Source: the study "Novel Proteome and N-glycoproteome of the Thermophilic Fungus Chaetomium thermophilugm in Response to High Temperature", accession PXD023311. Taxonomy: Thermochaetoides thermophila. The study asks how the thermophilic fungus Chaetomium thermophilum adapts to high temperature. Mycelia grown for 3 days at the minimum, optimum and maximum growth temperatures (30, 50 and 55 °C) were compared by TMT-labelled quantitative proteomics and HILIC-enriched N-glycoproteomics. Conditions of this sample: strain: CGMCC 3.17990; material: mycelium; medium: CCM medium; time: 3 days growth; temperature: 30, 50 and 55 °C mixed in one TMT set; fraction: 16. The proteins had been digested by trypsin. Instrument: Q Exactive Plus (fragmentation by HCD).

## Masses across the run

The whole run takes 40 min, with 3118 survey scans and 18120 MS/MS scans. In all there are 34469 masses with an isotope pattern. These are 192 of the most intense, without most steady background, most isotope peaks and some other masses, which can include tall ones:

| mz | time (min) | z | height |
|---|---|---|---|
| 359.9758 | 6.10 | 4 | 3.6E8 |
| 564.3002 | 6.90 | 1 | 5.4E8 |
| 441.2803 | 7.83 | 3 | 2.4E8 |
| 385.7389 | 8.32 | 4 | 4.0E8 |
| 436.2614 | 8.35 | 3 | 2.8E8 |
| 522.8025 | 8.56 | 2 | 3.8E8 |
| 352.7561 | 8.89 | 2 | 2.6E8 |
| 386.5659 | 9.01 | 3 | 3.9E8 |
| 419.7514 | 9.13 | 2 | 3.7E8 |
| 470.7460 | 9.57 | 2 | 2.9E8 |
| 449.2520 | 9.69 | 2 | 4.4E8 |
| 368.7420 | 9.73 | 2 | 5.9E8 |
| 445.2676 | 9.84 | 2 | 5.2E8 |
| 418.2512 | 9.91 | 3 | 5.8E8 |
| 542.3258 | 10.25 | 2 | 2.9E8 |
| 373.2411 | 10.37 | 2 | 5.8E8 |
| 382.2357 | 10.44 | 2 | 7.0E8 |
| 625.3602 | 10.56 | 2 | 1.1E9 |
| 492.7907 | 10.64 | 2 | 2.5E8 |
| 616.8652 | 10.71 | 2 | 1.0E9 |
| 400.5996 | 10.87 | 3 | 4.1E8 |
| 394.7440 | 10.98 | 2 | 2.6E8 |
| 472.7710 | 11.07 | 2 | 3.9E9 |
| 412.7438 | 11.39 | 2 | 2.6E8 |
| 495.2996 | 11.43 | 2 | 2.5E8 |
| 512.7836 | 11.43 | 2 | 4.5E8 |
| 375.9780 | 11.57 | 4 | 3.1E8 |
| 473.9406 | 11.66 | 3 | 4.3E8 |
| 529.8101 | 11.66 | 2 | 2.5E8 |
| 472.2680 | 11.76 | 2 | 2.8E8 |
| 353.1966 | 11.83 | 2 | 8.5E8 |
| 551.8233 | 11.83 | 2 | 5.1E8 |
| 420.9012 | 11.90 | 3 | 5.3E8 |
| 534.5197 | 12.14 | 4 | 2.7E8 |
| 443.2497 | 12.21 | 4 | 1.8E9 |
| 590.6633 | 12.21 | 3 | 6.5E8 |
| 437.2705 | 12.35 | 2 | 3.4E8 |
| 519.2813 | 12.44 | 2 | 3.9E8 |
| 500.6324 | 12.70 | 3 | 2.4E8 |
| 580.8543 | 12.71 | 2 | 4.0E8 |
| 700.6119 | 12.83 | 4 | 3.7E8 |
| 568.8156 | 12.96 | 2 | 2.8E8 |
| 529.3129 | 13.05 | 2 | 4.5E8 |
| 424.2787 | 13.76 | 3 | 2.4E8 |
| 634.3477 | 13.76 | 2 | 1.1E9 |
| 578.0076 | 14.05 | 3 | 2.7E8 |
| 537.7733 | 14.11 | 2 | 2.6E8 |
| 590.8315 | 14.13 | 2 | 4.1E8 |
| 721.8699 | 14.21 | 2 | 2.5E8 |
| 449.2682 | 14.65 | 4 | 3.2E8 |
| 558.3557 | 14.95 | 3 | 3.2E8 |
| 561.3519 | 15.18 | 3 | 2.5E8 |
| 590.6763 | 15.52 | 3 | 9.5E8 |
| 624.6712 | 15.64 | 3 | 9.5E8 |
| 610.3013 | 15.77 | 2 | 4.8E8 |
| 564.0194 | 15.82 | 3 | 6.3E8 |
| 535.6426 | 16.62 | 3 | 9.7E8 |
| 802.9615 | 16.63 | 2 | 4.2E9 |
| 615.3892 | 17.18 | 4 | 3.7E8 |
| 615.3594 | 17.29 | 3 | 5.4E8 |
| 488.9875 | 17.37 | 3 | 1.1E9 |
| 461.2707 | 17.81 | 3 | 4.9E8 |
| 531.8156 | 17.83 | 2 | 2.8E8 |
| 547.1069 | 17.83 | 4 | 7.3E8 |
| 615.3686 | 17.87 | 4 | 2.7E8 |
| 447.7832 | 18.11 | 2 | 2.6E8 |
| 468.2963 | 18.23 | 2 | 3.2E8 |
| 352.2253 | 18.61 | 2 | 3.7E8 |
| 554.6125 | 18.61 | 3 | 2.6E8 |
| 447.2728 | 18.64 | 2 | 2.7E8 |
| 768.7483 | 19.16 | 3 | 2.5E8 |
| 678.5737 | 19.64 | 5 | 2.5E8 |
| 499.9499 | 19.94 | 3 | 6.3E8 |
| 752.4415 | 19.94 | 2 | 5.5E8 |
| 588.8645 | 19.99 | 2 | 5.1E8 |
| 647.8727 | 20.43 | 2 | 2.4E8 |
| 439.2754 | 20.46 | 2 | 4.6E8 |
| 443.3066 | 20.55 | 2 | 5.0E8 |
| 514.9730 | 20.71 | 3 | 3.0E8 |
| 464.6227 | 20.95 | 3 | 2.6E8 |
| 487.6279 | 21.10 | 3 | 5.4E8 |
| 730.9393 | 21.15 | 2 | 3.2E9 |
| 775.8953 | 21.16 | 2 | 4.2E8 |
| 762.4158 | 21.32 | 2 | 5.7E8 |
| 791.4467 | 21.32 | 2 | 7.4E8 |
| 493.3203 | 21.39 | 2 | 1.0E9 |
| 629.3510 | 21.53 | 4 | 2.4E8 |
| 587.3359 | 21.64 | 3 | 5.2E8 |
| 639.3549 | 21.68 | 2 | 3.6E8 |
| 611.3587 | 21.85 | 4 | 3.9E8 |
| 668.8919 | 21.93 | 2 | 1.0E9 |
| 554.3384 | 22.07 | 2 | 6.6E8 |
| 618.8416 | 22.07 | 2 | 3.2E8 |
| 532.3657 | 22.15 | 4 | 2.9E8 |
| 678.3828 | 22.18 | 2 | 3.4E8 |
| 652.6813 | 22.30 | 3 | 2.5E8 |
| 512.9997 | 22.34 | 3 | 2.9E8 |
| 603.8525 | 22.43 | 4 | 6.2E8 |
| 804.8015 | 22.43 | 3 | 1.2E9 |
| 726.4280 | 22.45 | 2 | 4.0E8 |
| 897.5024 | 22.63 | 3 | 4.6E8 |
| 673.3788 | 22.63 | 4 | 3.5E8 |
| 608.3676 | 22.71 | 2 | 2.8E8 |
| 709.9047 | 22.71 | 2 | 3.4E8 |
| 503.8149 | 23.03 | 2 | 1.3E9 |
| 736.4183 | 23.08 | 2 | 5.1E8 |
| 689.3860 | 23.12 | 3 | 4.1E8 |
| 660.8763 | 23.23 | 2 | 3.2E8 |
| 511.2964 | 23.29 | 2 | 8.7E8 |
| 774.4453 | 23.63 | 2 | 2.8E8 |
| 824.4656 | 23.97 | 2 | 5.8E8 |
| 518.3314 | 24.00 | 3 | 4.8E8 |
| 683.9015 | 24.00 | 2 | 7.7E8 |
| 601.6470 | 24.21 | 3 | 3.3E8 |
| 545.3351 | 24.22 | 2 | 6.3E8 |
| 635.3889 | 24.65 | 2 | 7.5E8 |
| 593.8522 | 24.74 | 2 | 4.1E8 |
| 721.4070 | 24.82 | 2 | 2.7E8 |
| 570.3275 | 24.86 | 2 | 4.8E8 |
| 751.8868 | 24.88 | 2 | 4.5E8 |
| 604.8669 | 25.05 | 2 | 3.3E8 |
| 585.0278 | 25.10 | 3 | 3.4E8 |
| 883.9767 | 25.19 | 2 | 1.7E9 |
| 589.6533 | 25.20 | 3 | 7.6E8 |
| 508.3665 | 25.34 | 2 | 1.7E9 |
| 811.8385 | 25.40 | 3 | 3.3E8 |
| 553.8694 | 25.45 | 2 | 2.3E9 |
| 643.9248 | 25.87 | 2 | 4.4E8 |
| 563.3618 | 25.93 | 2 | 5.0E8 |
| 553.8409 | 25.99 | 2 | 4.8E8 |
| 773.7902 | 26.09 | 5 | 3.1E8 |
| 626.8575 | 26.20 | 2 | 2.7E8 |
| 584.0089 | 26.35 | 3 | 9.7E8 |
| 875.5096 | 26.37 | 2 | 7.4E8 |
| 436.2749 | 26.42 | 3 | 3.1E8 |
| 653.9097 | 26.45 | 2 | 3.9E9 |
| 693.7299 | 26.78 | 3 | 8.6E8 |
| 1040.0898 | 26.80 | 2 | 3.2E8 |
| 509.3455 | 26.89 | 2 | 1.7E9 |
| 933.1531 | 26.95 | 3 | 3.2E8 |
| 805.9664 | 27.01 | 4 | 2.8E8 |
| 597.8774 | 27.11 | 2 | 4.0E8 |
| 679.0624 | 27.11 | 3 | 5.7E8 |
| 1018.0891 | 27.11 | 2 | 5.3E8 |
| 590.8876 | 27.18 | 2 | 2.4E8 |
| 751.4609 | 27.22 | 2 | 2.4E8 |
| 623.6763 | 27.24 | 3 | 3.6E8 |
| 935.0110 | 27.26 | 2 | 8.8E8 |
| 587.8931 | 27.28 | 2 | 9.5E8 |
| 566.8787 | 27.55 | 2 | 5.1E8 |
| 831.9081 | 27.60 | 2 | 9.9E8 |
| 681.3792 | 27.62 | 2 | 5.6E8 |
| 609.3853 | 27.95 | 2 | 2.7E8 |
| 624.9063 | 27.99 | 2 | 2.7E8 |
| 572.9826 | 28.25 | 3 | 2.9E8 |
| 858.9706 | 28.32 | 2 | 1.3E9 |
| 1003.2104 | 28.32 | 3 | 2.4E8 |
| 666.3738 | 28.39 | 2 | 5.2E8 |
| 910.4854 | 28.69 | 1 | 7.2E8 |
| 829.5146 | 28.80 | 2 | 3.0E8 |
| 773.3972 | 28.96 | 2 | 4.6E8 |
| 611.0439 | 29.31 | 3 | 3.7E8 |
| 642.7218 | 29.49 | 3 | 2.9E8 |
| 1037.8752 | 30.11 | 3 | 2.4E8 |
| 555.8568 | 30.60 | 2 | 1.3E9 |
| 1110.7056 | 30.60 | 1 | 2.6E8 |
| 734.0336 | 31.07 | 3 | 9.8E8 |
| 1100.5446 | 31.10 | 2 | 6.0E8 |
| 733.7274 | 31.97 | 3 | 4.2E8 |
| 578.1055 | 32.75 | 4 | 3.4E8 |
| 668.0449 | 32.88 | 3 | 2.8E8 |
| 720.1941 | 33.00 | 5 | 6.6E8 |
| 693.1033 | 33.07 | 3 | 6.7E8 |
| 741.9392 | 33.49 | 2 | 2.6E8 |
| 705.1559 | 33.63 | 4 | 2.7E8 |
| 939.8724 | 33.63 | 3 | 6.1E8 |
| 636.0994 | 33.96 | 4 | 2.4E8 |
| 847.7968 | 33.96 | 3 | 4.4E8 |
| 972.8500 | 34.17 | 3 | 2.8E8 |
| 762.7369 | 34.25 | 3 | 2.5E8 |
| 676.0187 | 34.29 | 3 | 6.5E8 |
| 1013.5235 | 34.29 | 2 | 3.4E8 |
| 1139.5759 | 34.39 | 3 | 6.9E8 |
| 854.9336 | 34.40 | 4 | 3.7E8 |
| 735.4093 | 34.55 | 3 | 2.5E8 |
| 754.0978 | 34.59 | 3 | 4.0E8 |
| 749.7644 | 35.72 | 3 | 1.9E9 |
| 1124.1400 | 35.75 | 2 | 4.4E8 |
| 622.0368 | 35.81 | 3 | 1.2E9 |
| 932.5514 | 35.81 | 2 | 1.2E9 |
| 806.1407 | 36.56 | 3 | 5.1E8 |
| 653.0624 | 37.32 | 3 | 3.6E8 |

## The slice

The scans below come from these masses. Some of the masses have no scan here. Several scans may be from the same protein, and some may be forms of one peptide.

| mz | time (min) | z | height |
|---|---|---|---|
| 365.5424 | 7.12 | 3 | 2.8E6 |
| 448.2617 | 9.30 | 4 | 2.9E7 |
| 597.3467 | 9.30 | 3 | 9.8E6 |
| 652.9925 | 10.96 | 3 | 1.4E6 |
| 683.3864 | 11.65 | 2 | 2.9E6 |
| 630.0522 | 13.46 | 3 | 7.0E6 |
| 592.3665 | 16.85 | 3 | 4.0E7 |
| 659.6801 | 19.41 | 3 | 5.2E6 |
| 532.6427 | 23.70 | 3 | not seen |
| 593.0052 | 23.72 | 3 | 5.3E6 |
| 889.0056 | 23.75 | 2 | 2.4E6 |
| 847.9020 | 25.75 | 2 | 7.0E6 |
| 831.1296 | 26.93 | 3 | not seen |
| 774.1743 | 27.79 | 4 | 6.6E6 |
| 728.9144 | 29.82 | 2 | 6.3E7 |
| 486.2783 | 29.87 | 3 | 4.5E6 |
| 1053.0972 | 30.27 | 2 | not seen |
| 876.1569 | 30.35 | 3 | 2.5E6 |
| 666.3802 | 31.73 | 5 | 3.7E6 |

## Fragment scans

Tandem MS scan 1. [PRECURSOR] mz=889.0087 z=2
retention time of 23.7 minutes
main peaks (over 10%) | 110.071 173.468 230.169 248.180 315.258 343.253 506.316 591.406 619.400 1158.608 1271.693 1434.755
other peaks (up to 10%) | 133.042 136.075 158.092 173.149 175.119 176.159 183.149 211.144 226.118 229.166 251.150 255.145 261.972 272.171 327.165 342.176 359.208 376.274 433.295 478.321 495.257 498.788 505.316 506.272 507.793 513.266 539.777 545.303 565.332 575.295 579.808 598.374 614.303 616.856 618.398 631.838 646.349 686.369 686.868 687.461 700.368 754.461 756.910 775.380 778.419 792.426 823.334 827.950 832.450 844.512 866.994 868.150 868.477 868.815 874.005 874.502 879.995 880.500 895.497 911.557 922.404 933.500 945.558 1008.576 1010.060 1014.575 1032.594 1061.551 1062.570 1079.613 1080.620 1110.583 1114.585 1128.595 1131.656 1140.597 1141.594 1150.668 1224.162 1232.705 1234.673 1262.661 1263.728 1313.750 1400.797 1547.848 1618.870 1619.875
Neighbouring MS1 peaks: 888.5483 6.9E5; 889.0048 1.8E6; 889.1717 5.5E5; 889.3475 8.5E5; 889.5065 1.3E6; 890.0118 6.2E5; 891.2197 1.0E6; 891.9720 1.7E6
Ion assignments:
- 175.119: y1 +R
- 272.171: y2 +P
- 545.303: y5 +VSS
- 646.349: y6 +T
- 832.450: y8 +SV
- 933.500: y9 +T
- 1061.551: y10 +Q
- 1158.608: y11 +P
- 579.808: y11(2+)
- 1271.693: y12 +I
- 1434.755: y13 +Y
- 343.253: b1 +[TMT6plex]-L
- 506.316: b2 +Y
- 619.400: b3 +I
- 844.512: b5 +PQ
- 945.558: b6 +T
- 1032.594: b7 +S
- 1131.656: b8 +V
- 1232.705: b9 +T
- 158.092: y1-NH3
- 255.145: y2-NH3
- 342.176: y3-NH3
- 1140.597: y11-H2O
- 1014.575: b7-H2O
- 1400.797: b11-H2O
- 315.258: a1
- 478.321: a2
- 591.406: a3
- 879.995: parent-H2O(2+)
- 183.149: int(IP-CO)
- 211.144: int(IP)
- 226.118: int(PQ)
- 327.165: int(PQT)
- 513.266: int(PQTSV)
- 136.075: immonium Y
- 230.169: cleaved tag
Ranked matches:
  [TMT6plex]-LYIPQTSVTVSSPR 0.99

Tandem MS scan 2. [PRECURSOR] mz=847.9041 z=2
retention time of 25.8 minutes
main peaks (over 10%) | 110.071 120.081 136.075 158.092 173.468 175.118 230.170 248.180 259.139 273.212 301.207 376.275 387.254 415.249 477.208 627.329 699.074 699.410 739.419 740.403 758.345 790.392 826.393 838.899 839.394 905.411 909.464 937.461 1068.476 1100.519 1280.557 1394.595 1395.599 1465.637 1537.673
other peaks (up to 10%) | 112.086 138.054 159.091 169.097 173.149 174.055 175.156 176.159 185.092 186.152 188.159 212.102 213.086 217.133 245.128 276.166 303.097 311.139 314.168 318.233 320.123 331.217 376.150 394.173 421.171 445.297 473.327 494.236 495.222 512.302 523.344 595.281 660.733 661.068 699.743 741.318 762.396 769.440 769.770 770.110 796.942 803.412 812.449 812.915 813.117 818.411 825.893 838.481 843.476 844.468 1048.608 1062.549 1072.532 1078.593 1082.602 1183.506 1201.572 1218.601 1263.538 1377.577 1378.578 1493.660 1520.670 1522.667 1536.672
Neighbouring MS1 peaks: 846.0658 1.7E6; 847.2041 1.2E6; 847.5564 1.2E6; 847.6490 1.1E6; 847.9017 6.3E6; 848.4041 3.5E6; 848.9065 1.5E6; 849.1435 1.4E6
Ion assignments: none
Ranked matches: no peptide assigned

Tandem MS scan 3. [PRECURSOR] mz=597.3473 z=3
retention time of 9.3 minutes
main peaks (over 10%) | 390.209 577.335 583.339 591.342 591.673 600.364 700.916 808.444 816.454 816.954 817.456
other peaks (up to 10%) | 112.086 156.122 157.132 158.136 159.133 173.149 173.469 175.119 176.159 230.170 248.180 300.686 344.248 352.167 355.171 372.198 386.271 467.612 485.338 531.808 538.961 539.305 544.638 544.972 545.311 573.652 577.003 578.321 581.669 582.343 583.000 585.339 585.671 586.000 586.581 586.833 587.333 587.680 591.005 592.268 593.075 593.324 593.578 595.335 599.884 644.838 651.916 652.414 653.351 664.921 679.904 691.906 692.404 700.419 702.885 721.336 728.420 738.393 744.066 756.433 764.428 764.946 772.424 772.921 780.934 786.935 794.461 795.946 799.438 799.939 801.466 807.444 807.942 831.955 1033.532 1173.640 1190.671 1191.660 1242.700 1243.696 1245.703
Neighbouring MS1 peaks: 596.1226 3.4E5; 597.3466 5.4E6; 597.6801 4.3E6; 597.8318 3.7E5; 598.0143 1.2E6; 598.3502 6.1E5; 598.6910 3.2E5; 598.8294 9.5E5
Ion assignments:
- 175.119: y1 +R
- 390.209: y3 +QS
- 592.268: y5 +SD
- 531.808: y7(2+) +LK[TMT6plex]
- 1190.671: y8 +Q
- 653.351: y9(2+) +D
- 702.885: y10(2+) +V
- 386.271: b1 +[TMT6plex]-R
- 485.338: b2 +V
- 600.364: b3 +D
- 300.686: b3(2+)
- 728.420: b4 +Q
- 599.884: b6(2+) +LK[TMT6plex]
- 700.916: b8(2+) +SD
- 764.946: b9(2+) +Q
- 372.198: y3-H2O
- 1173.640: y8-NH3
- 586.833: y8-H2O(2+)
- 644.838: y9-NH3(2+)
- 583.339: b3-NH3
- 691.906: b8-H2O(2+)
- 692.404: b8-NH3(2+)
- 756.433: b9-NH3(2+)
- 591.342: parent-H2O(3+)
- 591.673: parent-NH3(3+)
- 112.086: immonium R-NH3
- 230.170: cleaved tag
Ranked matches:
  [TMT6plex]-RVDQLK[TMT6plex]SDQSR 0.99

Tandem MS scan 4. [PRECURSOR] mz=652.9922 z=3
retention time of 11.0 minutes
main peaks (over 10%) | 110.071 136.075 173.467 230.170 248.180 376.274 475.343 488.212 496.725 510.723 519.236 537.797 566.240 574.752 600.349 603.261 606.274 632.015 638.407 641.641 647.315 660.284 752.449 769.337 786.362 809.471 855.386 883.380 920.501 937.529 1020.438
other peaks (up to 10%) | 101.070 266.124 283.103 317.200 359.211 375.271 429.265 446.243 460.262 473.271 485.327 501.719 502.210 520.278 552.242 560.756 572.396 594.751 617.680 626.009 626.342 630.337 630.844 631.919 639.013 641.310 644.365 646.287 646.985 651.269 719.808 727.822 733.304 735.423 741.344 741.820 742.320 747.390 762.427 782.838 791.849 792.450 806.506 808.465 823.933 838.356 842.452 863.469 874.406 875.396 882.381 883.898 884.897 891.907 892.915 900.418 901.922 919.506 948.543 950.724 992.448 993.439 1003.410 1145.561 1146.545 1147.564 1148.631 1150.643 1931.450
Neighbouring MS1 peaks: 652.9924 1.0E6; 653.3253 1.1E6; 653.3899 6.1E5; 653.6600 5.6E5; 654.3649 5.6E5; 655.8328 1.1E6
Ion assignments:
- 376.274: y1 +K[TMT6plex]
- 475.343: y2 +V
- 638.407: y3 +Y
- 752.449: y4 +N
- 809.471: y5 +G
- 937.529: y6 +Q
- 537.797: y7(2+) +H
- 359.211: b1 +[TMT6plex]-E
- 446.243: b2 +S
- 606.274: b3 +C[Carbamidomethyl]
- 769.337: b4 +Y
- 883.380: b5 +N
- 1020.438: b6 +H
- 510.723: b6(2+)
- 574.752: b7(2+) +Q
- 603.261: b8(2+) +G
- 660.284: b9(2+) +N
- 741.820: b10(2+) +Y
- 735.423: y4-NH3
- 792.450: y5-NH3
- 920.501: y6-NH3
- 1003.410: b6-NH3
- 501.719: b6-H2O(2+)
- 502.210: b6-NH3(2+)
- 566.240: b7-NH3(2+)
- 594.751: b8-NH3(2+)
- 733.304: b10-NH3(2+)
- 782.838: b11-NH3(2+)
- 741.344: a4
- 855.386: a5
- 992.448: a6
- 646.985: parent-H2O(3+)
- 647.315: parent-NH3(3+)
- 266.124: int(HQ)
- 101.070: immonium Q
- 110.071: immonium H
- 136.075: immonium Y
- 230.170: cleaved tag
- 742.320: b10(2+) M+1
Ranked matches:
  [TMT6plex]-ESC[Carbamidomethyl]YNHQGNYVK[TMT6plex] 0.99

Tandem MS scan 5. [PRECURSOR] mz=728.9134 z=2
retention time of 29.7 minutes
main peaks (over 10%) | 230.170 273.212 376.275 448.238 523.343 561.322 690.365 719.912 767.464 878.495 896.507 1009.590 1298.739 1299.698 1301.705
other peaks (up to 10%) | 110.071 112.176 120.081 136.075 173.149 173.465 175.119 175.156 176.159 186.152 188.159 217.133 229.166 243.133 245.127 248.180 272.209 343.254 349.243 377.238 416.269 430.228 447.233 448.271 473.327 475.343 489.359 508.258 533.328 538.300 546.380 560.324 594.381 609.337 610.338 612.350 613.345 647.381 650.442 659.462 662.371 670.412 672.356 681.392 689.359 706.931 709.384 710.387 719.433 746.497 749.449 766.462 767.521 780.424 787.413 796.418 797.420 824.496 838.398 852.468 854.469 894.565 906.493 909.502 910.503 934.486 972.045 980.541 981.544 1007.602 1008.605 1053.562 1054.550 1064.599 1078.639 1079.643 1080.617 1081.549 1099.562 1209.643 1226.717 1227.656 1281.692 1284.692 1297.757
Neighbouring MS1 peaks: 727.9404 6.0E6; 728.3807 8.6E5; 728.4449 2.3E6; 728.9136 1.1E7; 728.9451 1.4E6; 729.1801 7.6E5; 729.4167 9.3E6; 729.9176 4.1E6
Ion assignments:
- 376.275: y1 +K[TMT6plex]
- 523.343: y2 +F
- 670.412: y3 +F
- 767.464: y4 +P
- 896.507: y5 +E
- 1009.590: y6 +I
- 448.238: b1 +[TMT6plex]-W[Dioxidation]
- 561.322: b2 +I
- 690.365: b3 +E
- 787.413: b4 +P
- 934.486: b5 +F
- 1081.549: b6 +F
- 749.449: y4-H2O
- 878.495: y5-H2O
- 672.356: b3-H2O
- 533.328: a2
- 662.371: a3
- 906.493: a5
- 1053.562: a6
- 719.912: parent-H2O(2+)
- 217.133: int(PF-CO)
- 243.133: int(IE)
- 245.127: int(PF)
- 120.081: immonium F
- 230.170: cleaved tag
Ranked matches:
  [TMT6plex]-W[Dioxidation]IEPFFK[TMT6plex] 0.90

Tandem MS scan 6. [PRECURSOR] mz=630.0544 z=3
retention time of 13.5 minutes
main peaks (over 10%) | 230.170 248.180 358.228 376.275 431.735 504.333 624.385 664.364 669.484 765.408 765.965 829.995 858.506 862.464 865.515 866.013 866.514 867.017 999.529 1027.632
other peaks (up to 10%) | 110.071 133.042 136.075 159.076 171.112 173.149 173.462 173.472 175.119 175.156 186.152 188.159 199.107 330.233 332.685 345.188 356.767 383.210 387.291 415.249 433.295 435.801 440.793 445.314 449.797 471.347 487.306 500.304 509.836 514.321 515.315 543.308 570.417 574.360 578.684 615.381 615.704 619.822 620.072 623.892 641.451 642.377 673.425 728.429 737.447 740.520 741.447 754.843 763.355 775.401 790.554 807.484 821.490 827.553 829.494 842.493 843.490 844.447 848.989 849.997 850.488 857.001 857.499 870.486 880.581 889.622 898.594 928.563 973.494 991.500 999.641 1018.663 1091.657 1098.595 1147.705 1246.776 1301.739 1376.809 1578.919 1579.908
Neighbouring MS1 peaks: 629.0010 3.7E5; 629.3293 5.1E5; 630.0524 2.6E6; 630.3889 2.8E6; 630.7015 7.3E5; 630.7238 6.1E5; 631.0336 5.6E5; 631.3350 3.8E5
Ion assignments: none
Ranked matches: none found

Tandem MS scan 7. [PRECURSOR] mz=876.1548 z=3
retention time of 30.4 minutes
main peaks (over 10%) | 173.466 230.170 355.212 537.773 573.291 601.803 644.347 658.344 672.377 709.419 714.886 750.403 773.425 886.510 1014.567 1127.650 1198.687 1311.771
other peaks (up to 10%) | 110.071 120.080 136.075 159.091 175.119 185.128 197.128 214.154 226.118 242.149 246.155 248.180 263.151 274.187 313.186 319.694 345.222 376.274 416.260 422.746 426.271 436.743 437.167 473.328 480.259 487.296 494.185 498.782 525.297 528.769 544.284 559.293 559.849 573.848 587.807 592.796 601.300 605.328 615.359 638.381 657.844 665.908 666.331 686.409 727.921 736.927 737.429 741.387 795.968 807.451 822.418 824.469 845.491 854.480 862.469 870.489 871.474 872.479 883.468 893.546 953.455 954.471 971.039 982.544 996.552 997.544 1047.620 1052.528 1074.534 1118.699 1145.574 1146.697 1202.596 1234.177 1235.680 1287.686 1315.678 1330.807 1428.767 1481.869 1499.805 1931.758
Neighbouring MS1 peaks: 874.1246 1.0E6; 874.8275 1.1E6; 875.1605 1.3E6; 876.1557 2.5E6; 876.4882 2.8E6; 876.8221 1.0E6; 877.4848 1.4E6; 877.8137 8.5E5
Ion assignments:
- 175.119: y1 +R
- 274.187: y2 +V
- 345.222: y3 +A
- 416.260: y4 +A
- 487.296: y5 +A
- 615.359: y6 +Q
- 672.377: y7 +G
- 773.425: y8 +T
- 886.510: y9 +I
- 1014.567: y10 +Q
- 1127.650: y11 +I
- 1198.687: y12 +A
- 1311.771: y13 +L
- 1481.869: y15 +GL
- 525.297: b3 +[TMT6plex]-ASH
- 263.151: b3(2+)
- 638.381: b4 +L
- 319.694: b4(2+)
- 709.419: b5 +A
- 355.212: b5(2+)
- 872.479: b6 +Y
- 436.743: b6(2+)
- 480.259: b7(2+) +S
- 1074.534: b8 +D
- 537.773: b8(2+)
- 1145.574: b9 +A
- 573.291: b9(2+)
- 1202.596: b10 +G
- 601.803: b10(2+)
- 1315.678: b11 +L
- 658.344: b11(2+)
- 1428.767: b12 +L
- 714.886: b12(2+)
- 1499.805: b13 +A
- 750.403: b13(2+)
- 996.552: y10-H2O
- 997.544: y10-NH3
- 498.782: y10-H2O(2+)
- 528.769: b8-H2O(2+)
- 592.796: b10-H2O(2+)
- 862.469: b15-NH3(2+)
- 1287.686: a11
- 185.128: int(LA)
- 214.154: int(IQ-CO)
- 242.149: int(IQ)
- 313.186: int(AIQ)
- 426.271: int(LAIQ)
- 437.167: int(AYSD)
- 110.071: immonium H
- 136.075: immonium Y
- 230.170: cleaved tag
Ranked matches:
  [TMT6plex]-ASHLAYSDAGLLAIQITGQAAAVR 0.99

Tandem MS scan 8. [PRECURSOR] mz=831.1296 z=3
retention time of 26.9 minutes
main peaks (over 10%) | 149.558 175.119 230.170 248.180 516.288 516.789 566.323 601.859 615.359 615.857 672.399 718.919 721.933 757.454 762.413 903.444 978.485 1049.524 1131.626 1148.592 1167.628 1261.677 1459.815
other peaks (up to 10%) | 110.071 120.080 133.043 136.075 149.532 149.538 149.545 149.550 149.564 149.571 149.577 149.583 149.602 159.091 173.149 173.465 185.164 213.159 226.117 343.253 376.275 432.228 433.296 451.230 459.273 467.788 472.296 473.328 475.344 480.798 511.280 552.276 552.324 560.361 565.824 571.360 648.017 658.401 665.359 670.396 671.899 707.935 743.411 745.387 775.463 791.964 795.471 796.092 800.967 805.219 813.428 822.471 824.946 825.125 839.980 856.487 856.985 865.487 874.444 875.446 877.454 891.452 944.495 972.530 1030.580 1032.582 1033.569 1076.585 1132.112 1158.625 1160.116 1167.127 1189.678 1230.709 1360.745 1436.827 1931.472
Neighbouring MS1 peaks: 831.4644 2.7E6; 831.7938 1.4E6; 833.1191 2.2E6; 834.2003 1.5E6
Ion assignments:
- 175.119: y1 +R
- 451.230: y3 +FE
- 226.117: y3(2+)
- 552.276: y4 +T
- 665.359: y5 +L
- 762.413: y6 +P
- 891.452: y7 +E
- 978.485: y8 +S
- 1049.524: y9 +A
- 1148.592: y10 +V
- 1261.677: y11 +L
- 1360.745: y12 +V
- 1459.815: y13 +V
- 1030.580: y17(2+)
- 432.228: b2 +[TMT6plex]-SD
- 459.273: b5(2+) +K[TMT6plex]GA
- 516.789: b6(2+) +D
- 566.323: b7(2+) +V
- 1230.709: b8 +V
- 615.857: b8(2+)
- 672.399: b9(2+) +L
- 721.933: b10(2+) +V
- 757.454: b11(2+) +A
- 800.967: b12(2+) +S
- 865.487: b13(2+) +E
- 745.387: y6-NH3
- 791.964: b12-H2O(2+)
- 856.487: b13-H2O(2+)
- 825.125: parent-H2O(3+)
- 185.164: int(VL-CO)
- 213.159: int(VL)
- 120.080: immonium F
- 230.170: cleaved tag
- 856.985: b13-H2O(2+) M+1
Ranked matches:
  [TMT6plex]-SDK[TMT6plex]GADVVLVASEPLTFER 0.99

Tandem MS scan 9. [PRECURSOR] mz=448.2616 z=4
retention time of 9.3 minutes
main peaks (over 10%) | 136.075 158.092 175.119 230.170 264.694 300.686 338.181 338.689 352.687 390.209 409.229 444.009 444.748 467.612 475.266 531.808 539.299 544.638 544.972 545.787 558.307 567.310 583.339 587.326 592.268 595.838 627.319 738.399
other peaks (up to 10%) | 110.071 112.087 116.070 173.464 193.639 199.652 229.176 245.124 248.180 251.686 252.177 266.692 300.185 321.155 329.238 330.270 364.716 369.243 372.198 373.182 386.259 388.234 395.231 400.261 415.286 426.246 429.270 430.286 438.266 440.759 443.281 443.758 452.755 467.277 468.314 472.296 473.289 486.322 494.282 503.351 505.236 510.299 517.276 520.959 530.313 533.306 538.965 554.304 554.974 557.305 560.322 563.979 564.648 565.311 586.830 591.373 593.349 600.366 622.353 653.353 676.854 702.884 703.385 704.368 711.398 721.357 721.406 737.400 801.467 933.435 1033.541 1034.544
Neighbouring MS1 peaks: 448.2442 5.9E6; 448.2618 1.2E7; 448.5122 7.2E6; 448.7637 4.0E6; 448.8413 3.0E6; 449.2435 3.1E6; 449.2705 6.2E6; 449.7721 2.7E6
Same neutral mass as scan 3, at another charge and at about the same time. Recurring here: scan 3's b3, b3(2+), y1, y3, y5, y7(2+), y9(2+) and y10(2+).
Ion assignments:
- 175.119: y1 +R
- 390.209: y3 +QS
- 505.236: y4 +D
- 592.268: y5 +S
- 475.266: y6(2+) +K[TMT6plex]
- 531.808: y7(2+) +L
- 595.838: y8(2+) +Q
- 653.353: y9(2+) +D
- 702.884: y10(2+) +V
- 193.639: b1(2+) +[TMT6plex]-R
- 600.366: b3 +VD
- 300.686: b3(2+)
- 364.716: b4(2+) +Q
- 400.261: b6(3+) +LK[TMT6plex]
- 429.270: b7(3+) +S
- 467.612: b8(3+) +D
- 510.299: b9(3+) +Q
- 158.092: y1-NH3
- 245.124: y2-NH3
- 372.198: y3-H2O
- 373.182: y3-NH3
- 586.830: y8-H2O(2+)
- 587.326: y8-NH3(2+)
- 468.314: b2-NH3
- 583.339: b3-NH3
- 711.398: b4-NH3
- 591.373: b6-NH3(2+)
- 443.758: parent-H2O(4+)
- 444.009: parent-NH3(4+)
- 560.322: int(K[TMT6plex]SD)
- 112.087: immonium R-NH3
- 230.170: cleaved tag
- 703.385: y10(2+) M+1
Ranked matches:
  [TMT6plex]-RVDQLK[TMT6plex]SDQSR 0.99

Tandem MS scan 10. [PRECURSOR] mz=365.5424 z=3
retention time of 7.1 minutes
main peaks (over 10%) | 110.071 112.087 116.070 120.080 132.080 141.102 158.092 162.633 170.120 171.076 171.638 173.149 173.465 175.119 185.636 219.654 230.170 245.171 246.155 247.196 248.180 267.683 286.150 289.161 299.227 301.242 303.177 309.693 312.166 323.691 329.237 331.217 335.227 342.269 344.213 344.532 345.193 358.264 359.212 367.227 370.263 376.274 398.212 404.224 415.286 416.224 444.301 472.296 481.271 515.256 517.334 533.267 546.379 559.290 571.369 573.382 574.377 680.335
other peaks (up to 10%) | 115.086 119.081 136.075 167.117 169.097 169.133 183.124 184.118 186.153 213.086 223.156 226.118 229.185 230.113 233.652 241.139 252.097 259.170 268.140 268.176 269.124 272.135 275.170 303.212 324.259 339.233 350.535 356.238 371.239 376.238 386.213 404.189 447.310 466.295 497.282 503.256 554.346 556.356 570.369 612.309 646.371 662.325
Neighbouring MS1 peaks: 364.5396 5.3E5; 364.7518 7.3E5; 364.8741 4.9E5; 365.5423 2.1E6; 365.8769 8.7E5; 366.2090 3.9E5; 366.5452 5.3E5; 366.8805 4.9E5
Ion assignments: none
Ranked matches: unidentified

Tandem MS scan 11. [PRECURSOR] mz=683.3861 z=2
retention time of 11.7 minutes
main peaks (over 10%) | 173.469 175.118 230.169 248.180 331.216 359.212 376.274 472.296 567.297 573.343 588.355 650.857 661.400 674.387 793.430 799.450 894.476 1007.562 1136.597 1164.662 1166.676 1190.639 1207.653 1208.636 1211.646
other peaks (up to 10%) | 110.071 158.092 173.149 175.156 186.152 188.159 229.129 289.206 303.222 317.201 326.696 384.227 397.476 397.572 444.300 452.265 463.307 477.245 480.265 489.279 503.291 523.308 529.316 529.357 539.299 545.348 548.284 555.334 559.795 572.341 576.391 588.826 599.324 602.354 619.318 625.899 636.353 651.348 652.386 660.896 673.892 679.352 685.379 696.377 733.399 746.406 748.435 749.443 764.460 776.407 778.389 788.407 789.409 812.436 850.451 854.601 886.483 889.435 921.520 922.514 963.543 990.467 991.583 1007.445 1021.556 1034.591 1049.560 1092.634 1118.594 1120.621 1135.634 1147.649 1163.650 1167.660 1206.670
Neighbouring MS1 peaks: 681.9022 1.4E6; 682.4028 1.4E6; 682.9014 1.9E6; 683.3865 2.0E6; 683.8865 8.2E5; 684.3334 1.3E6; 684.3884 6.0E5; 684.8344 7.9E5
Ion assignments:
- 175.118: y1 +R
- 599.324: y6
- 696.377: y7 +P
- 793.430: y8 +P
- 894.476: y9 +T
- 1007.562: y10 +I
- 359.212: b1 +[TMT6plex]-E
- 472.296: b2 +I
- 573.343: b3 +T
- 921.520: b7
- 1120.621: b9 +QA
- 158.092: y1-NH3
- 229.129: y2-NH3
- 679.352: y7-NH3
- 776.407: y8-NH3
- 555.334: b3-H2O
- 652.386: b4-H2O
- 749.443: b5-H2O
- 331.216: a1
- 444.300: a2
- 545.348: a3
- 674.387: parent-H2O(2+)
- 477.245: int(PPPGQ)
- 548.284: int(PPPGQA)
- 230.169: cleaved tag
Ranked matches:
  [TMT6plex]-EITPPPGQAAR 0.99

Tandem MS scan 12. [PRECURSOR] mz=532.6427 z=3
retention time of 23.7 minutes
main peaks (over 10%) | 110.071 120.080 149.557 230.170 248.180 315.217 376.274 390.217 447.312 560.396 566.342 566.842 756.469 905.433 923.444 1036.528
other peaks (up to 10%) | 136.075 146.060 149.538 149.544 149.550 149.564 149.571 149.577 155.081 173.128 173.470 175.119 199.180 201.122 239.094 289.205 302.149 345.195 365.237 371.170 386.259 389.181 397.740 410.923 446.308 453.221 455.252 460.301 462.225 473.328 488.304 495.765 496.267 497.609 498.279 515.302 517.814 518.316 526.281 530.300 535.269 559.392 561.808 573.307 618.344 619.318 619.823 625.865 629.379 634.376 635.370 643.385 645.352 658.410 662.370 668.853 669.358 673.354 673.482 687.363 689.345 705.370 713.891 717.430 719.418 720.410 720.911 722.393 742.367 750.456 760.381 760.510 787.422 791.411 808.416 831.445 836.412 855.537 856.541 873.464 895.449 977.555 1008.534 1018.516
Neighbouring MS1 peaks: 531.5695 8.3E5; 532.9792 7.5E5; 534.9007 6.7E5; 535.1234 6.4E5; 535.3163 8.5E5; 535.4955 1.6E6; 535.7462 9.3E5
Ion assignments:
- 376.274: y1 +K[TMT6plex]
- 447.312: y2 +A
- 560.396: y3 +L
- 673.482: y4 +L
- 760.510: y5 +S
- 535.269: b2 +[TMT6plex]-W[Dioxidation]S
- 689.345: b4 +PG
- 836.412: b5 +F
- 923.444: b6 +S
- 1036.528: b7 +L
- 905.433: b6-H2O
- 1018.516: b7-H2O
- 808.416: a5
- 895.449: a6
- 1008.534: a7
- 155.081: int(PG)
- 173.128: int(SL-CO)
- 201.122: int(SL)
- 302.149: int(PGF)
- 389.181: int(SPGF)
- 120.080: immonium F
- 230.170: cleaved tag
Ranked matches:
  [TMT6plex]-W[Dioxidation]SPGFSLLAK[TMT6plex] 0.90

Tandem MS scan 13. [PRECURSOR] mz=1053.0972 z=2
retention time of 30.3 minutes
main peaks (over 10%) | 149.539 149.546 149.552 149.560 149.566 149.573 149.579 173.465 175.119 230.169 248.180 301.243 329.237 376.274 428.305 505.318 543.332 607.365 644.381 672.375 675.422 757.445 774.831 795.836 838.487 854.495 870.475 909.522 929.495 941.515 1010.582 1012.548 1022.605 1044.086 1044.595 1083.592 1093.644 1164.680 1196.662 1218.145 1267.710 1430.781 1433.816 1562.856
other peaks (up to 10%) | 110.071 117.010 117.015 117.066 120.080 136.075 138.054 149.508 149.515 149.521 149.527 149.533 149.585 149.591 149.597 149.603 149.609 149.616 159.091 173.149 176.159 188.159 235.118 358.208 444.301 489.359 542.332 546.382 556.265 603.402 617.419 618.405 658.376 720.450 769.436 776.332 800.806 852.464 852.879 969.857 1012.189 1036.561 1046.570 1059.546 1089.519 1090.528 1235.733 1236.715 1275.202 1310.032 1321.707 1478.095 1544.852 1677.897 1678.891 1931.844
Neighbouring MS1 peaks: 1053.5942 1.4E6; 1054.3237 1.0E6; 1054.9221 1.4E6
Ion assignments: none
Ranked matches: no reliable match

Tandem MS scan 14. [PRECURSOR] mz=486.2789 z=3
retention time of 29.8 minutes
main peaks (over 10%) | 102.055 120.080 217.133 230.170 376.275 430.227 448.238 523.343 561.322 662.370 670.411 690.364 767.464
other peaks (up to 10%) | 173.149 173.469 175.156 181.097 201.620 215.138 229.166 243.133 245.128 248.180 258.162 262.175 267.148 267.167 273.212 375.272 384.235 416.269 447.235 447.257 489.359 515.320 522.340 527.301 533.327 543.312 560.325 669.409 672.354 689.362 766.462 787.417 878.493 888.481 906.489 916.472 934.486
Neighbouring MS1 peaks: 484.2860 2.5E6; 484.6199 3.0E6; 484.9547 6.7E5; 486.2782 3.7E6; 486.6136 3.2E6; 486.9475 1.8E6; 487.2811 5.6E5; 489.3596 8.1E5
The same neutral mass as scan 5, in a different charge state and at about the same time. Recurring here: that scan's b2, b3, b4, b5, y1, y2, y3 and y4.
Ion assignments:
- 376.275: y1 +K[TMT6plex]
- 523.343: y2 +F
- 262.175: y2(2+)
- 670.411: y3 +F
- 767.464: y4 +P
- 384.235: y4(2+)
- 448.238: b1 +[TMT6plex]-W[Dioxidation]
- 561.322: b2 +I
- 690.364: b3 +E
- 787.417: b4 +P
- 934.486: b5 +F
- 878.493: y5-H2O
- 543.312: b2-H2O
- 672.354: b3-H2O
- 916.472: b5-H2O
- 533.327: a2
- 662.370: a3
- 906.489: a5
- 215.138: int(IE-CO)
- 217.133: int(PF-CO)
- 243.133: int(IE)
- 245.128: int(PF)
- 102.055: immonium E
- 120.080: immonium F
- 230.170: cleaved tag
Ranked matches:
  [TMT6plex]-W[Dioxidation]IEPFFK[TMT6plex] 0.90

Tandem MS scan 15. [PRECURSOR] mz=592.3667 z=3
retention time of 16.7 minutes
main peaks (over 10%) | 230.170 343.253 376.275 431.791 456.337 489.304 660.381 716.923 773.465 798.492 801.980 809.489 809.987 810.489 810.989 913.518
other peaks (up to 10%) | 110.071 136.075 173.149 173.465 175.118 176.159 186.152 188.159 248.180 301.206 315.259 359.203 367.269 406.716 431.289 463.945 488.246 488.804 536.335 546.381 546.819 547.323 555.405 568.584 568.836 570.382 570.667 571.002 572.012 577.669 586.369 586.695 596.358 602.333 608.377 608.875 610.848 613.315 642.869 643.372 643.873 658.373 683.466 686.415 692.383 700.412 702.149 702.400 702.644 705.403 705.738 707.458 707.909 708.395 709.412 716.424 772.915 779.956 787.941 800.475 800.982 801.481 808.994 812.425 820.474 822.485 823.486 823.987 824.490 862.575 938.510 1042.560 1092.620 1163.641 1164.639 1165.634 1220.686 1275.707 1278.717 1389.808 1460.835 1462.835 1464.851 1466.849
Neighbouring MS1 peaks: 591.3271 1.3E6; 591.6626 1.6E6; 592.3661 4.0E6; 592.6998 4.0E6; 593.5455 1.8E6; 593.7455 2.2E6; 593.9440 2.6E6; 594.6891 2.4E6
Ion assignments:
- 376.275: y1 +K[TMT6plex]
- 367.269: y2(2+) +K[TMT6plex]
- 862.575: y3 +E
- 431.791: y3(2+)
- 489.304: y4(2+) +D
- 1092.620: y5 +D
- 546.819: y5(2+)
- 1220.686: y6 +Q
- 610.848: y6(2+)
- 660.381: y7(2+) +V
- 716.923: y8(2+) +I
- 343.253: b1 +[TMT6plex]-L
- 456.337: b2 +I
- 555.405: b3 +V
- 683.466: b4 +Q
- 798.492: b5 +D
- 913.518: b6 +D
- 1042.560: b7 +E
- 700.412: b8(2+) +K[TMT6plex]
- 602.333: y6-NH3(2+)
- 315.259: a1
- 586.369: parent-H2O(3+)
- 586.695: parent-NH3(3+)
- 230.170: cleaved tag
- 547.323: y5(2+) M+1
Ranked matches:
  [TMT6plex]-LIVQDDEK[TMT6plex]K[TMT6plex] 0.99

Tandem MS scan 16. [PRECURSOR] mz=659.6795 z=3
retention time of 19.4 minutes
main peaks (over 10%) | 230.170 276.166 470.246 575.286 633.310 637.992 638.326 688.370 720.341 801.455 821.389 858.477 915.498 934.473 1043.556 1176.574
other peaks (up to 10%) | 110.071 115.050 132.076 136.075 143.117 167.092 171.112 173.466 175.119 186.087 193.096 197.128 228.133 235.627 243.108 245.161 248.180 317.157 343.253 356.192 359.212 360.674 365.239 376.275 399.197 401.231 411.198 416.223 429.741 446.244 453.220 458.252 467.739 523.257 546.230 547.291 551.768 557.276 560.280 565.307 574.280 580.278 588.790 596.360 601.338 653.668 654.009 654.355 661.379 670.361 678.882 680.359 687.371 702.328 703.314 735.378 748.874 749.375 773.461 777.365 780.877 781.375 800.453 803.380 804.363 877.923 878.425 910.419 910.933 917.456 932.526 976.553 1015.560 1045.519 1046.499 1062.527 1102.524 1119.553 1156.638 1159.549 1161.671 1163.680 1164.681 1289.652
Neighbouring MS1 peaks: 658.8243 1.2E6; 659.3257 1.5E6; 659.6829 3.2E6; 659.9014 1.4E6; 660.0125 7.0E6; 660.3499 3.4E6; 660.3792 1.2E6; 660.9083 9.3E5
Ion assignments:
- 175.119: y1 +R
- 276.166: y2 +T
- 470.246: y3 +H[Carbamidomethyl]
- 235.627: y3(2+)
- 633.310: y4 +Y
- 317.157: y4(2+)
- 720.341: y5 +S
- 360.674: y5(2+)
- 821.389: y6 +T
- 411.198: y6(2+)
- 934.473: y7 +L
- 467.739: y7(2+)
- 1062.527: y8 +Q
- 1119.553: y9 +G
- 560.280: y9(2+)
- 1176.574: y10 +G
- 588.790: y10(2+)
- 1289.652: y11 +L
- 359.212: b1 +[TMT6plex]-E
- 446.244: b2 +S
- 575.286: b3 +E
- 688.370: b4 +L
- 801.455: b5 +L
- 858.477: b6 +G
- 915.498: b7 +G
- 1043.556: b8 +Q
- 1156.638: b9 +L
- 453.220: y3-NH3
- 702.328: y5-H2O
- 703.314: y5-NH3
- 803.380: y6-H2O
- 804.363: y6-NH3
- 523.257: y8-NH3(2+)
- 1102.524: y9-NH3
- 551.768: y9-NH3(2+)
- 1159.549: y10-NH3
- 580.278: y10-NH3(2+)
- 557.276: b3-H2O
- 670.361: b4-H2O
- 547.291: a3
- 773.461: a5
- 1015.560: a8
- 654.009: parent-NH3(3+)
- 115.050: int(GG)
- 143.117: int(LG-CO)
- 171.112: int(LG)
- 186.087: int(GQ)
- 228.133: int(LGG)
- 243.108: int(GGQ)
- 356.192: int(LGGQ)
- 546.230: int(TSYH[Carbamidomethyl])
- 110.071: immonium H
- 136.075: immonium Y
- 230.170: cleaved tag
Ranked matches:
  [TMT6plex]-ESELLGGQLTSYH[Carbamidomethyl]TR 0.90

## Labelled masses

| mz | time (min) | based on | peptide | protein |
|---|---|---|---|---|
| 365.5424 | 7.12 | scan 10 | unlabelled | - |
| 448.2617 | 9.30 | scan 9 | [TMT6plex]-RVDQLK[TMT6plex]SDQSR | KRT1 of Homo sapiens (or a close relative), a contaminant |
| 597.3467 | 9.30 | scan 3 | [TMT6plex]-RVDQLK[TMT6plex]SDQSR | KRT1 of Homo sapiens (or a close relative), a contaminant |
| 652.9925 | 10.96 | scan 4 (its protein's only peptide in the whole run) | [TMT6plex]-ESC[Carbamidomethyl]YNHQGNYVK[TMT6plex] | FCP1 homology domain-containing protein (G0SCE0) (rests on one peptide) |
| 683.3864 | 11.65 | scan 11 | [TMT6plex]-EITPPPGQAAR | Amidophosphoribosyltransferase-like protein (G0SGC6) |
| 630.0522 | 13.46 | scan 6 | unlabelled | - |
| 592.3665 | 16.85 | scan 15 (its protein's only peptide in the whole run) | [TMT6plex]-LIVQDDEK[TMT6plex]K[TMT6plex] | Ribosome recycling factor domain-containing protein (G0SCI5) (rests on one peptide) |
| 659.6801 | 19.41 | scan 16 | [TMT6plex]-ESELLGGQLTSYH[Carbamidomethyl]TR | Cytochrome b-c1 complex subunit 2, mitochondrial (G0RYM7) |
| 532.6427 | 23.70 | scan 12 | [TMT6plex]-W[Dioxidation]SPGFSLLAK[TMT6plex] | Cytochrome b-c1 complex subunit 2, mitochondrial (G0RYM7) |
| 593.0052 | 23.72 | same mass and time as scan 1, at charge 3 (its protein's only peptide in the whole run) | [TMT6plex]-LYIPQTSVTVSSPR | Uncharacterized protein (G0SER0) (rests on one peptide) |
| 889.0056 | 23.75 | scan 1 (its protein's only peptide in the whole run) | [TMT6plex]-LYIPQTSVTVSSPR | Uncharacterized protein (G0SER0) (rests on one peptide) |
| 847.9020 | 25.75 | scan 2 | unlabelled | - |
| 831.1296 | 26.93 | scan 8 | [TMT6plex]-SDK[TMT6plex]GADVVLVASEPLTFER | Amidophosphoribosyltransferase-like protein (G0SGC6) |
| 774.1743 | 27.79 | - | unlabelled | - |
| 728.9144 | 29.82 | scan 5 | [TMT6plex]-W[Dioxidation]IEPFFK[TMT6plex] | Cytochrome b-c1 complex subunit 2, mitochondrial (G0RYM7) |
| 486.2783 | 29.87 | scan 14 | [TMT6plex]-W[Dioxidation]IEPFFK[TMT6plex] | Cytochrome b-c1 complex subunit 2, mitochondrial (G0RYM7) |
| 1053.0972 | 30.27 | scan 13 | unlabelled | - |
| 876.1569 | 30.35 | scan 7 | [TMT6plex]-ASHLAYSDAGLLAIQITGQAAAVR | Cytochrome b-c1 complex subunit 2, mitochondrial (G0RYM7) |
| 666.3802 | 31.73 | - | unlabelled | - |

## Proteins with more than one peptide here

- Scans 5, 7, 12, 14 and 16: 4 peptides of Cytochrome b-c1 complex subunit 2, mitochondrial (CTHT_0007240, G0RYM7, Chaetomium thermophilum). These scans cover residues 101-115, 233-239, 302-311 and 323-346 of its 553 residues.
- Scans 8 and 11: 2 peptides of Amidophosphoribosyltransferase-like protein (CTHT_0065840, G0SGC6, Chaetomium thermophilum). These scans cover residues 268-286 and 426-436 of its 502 residues.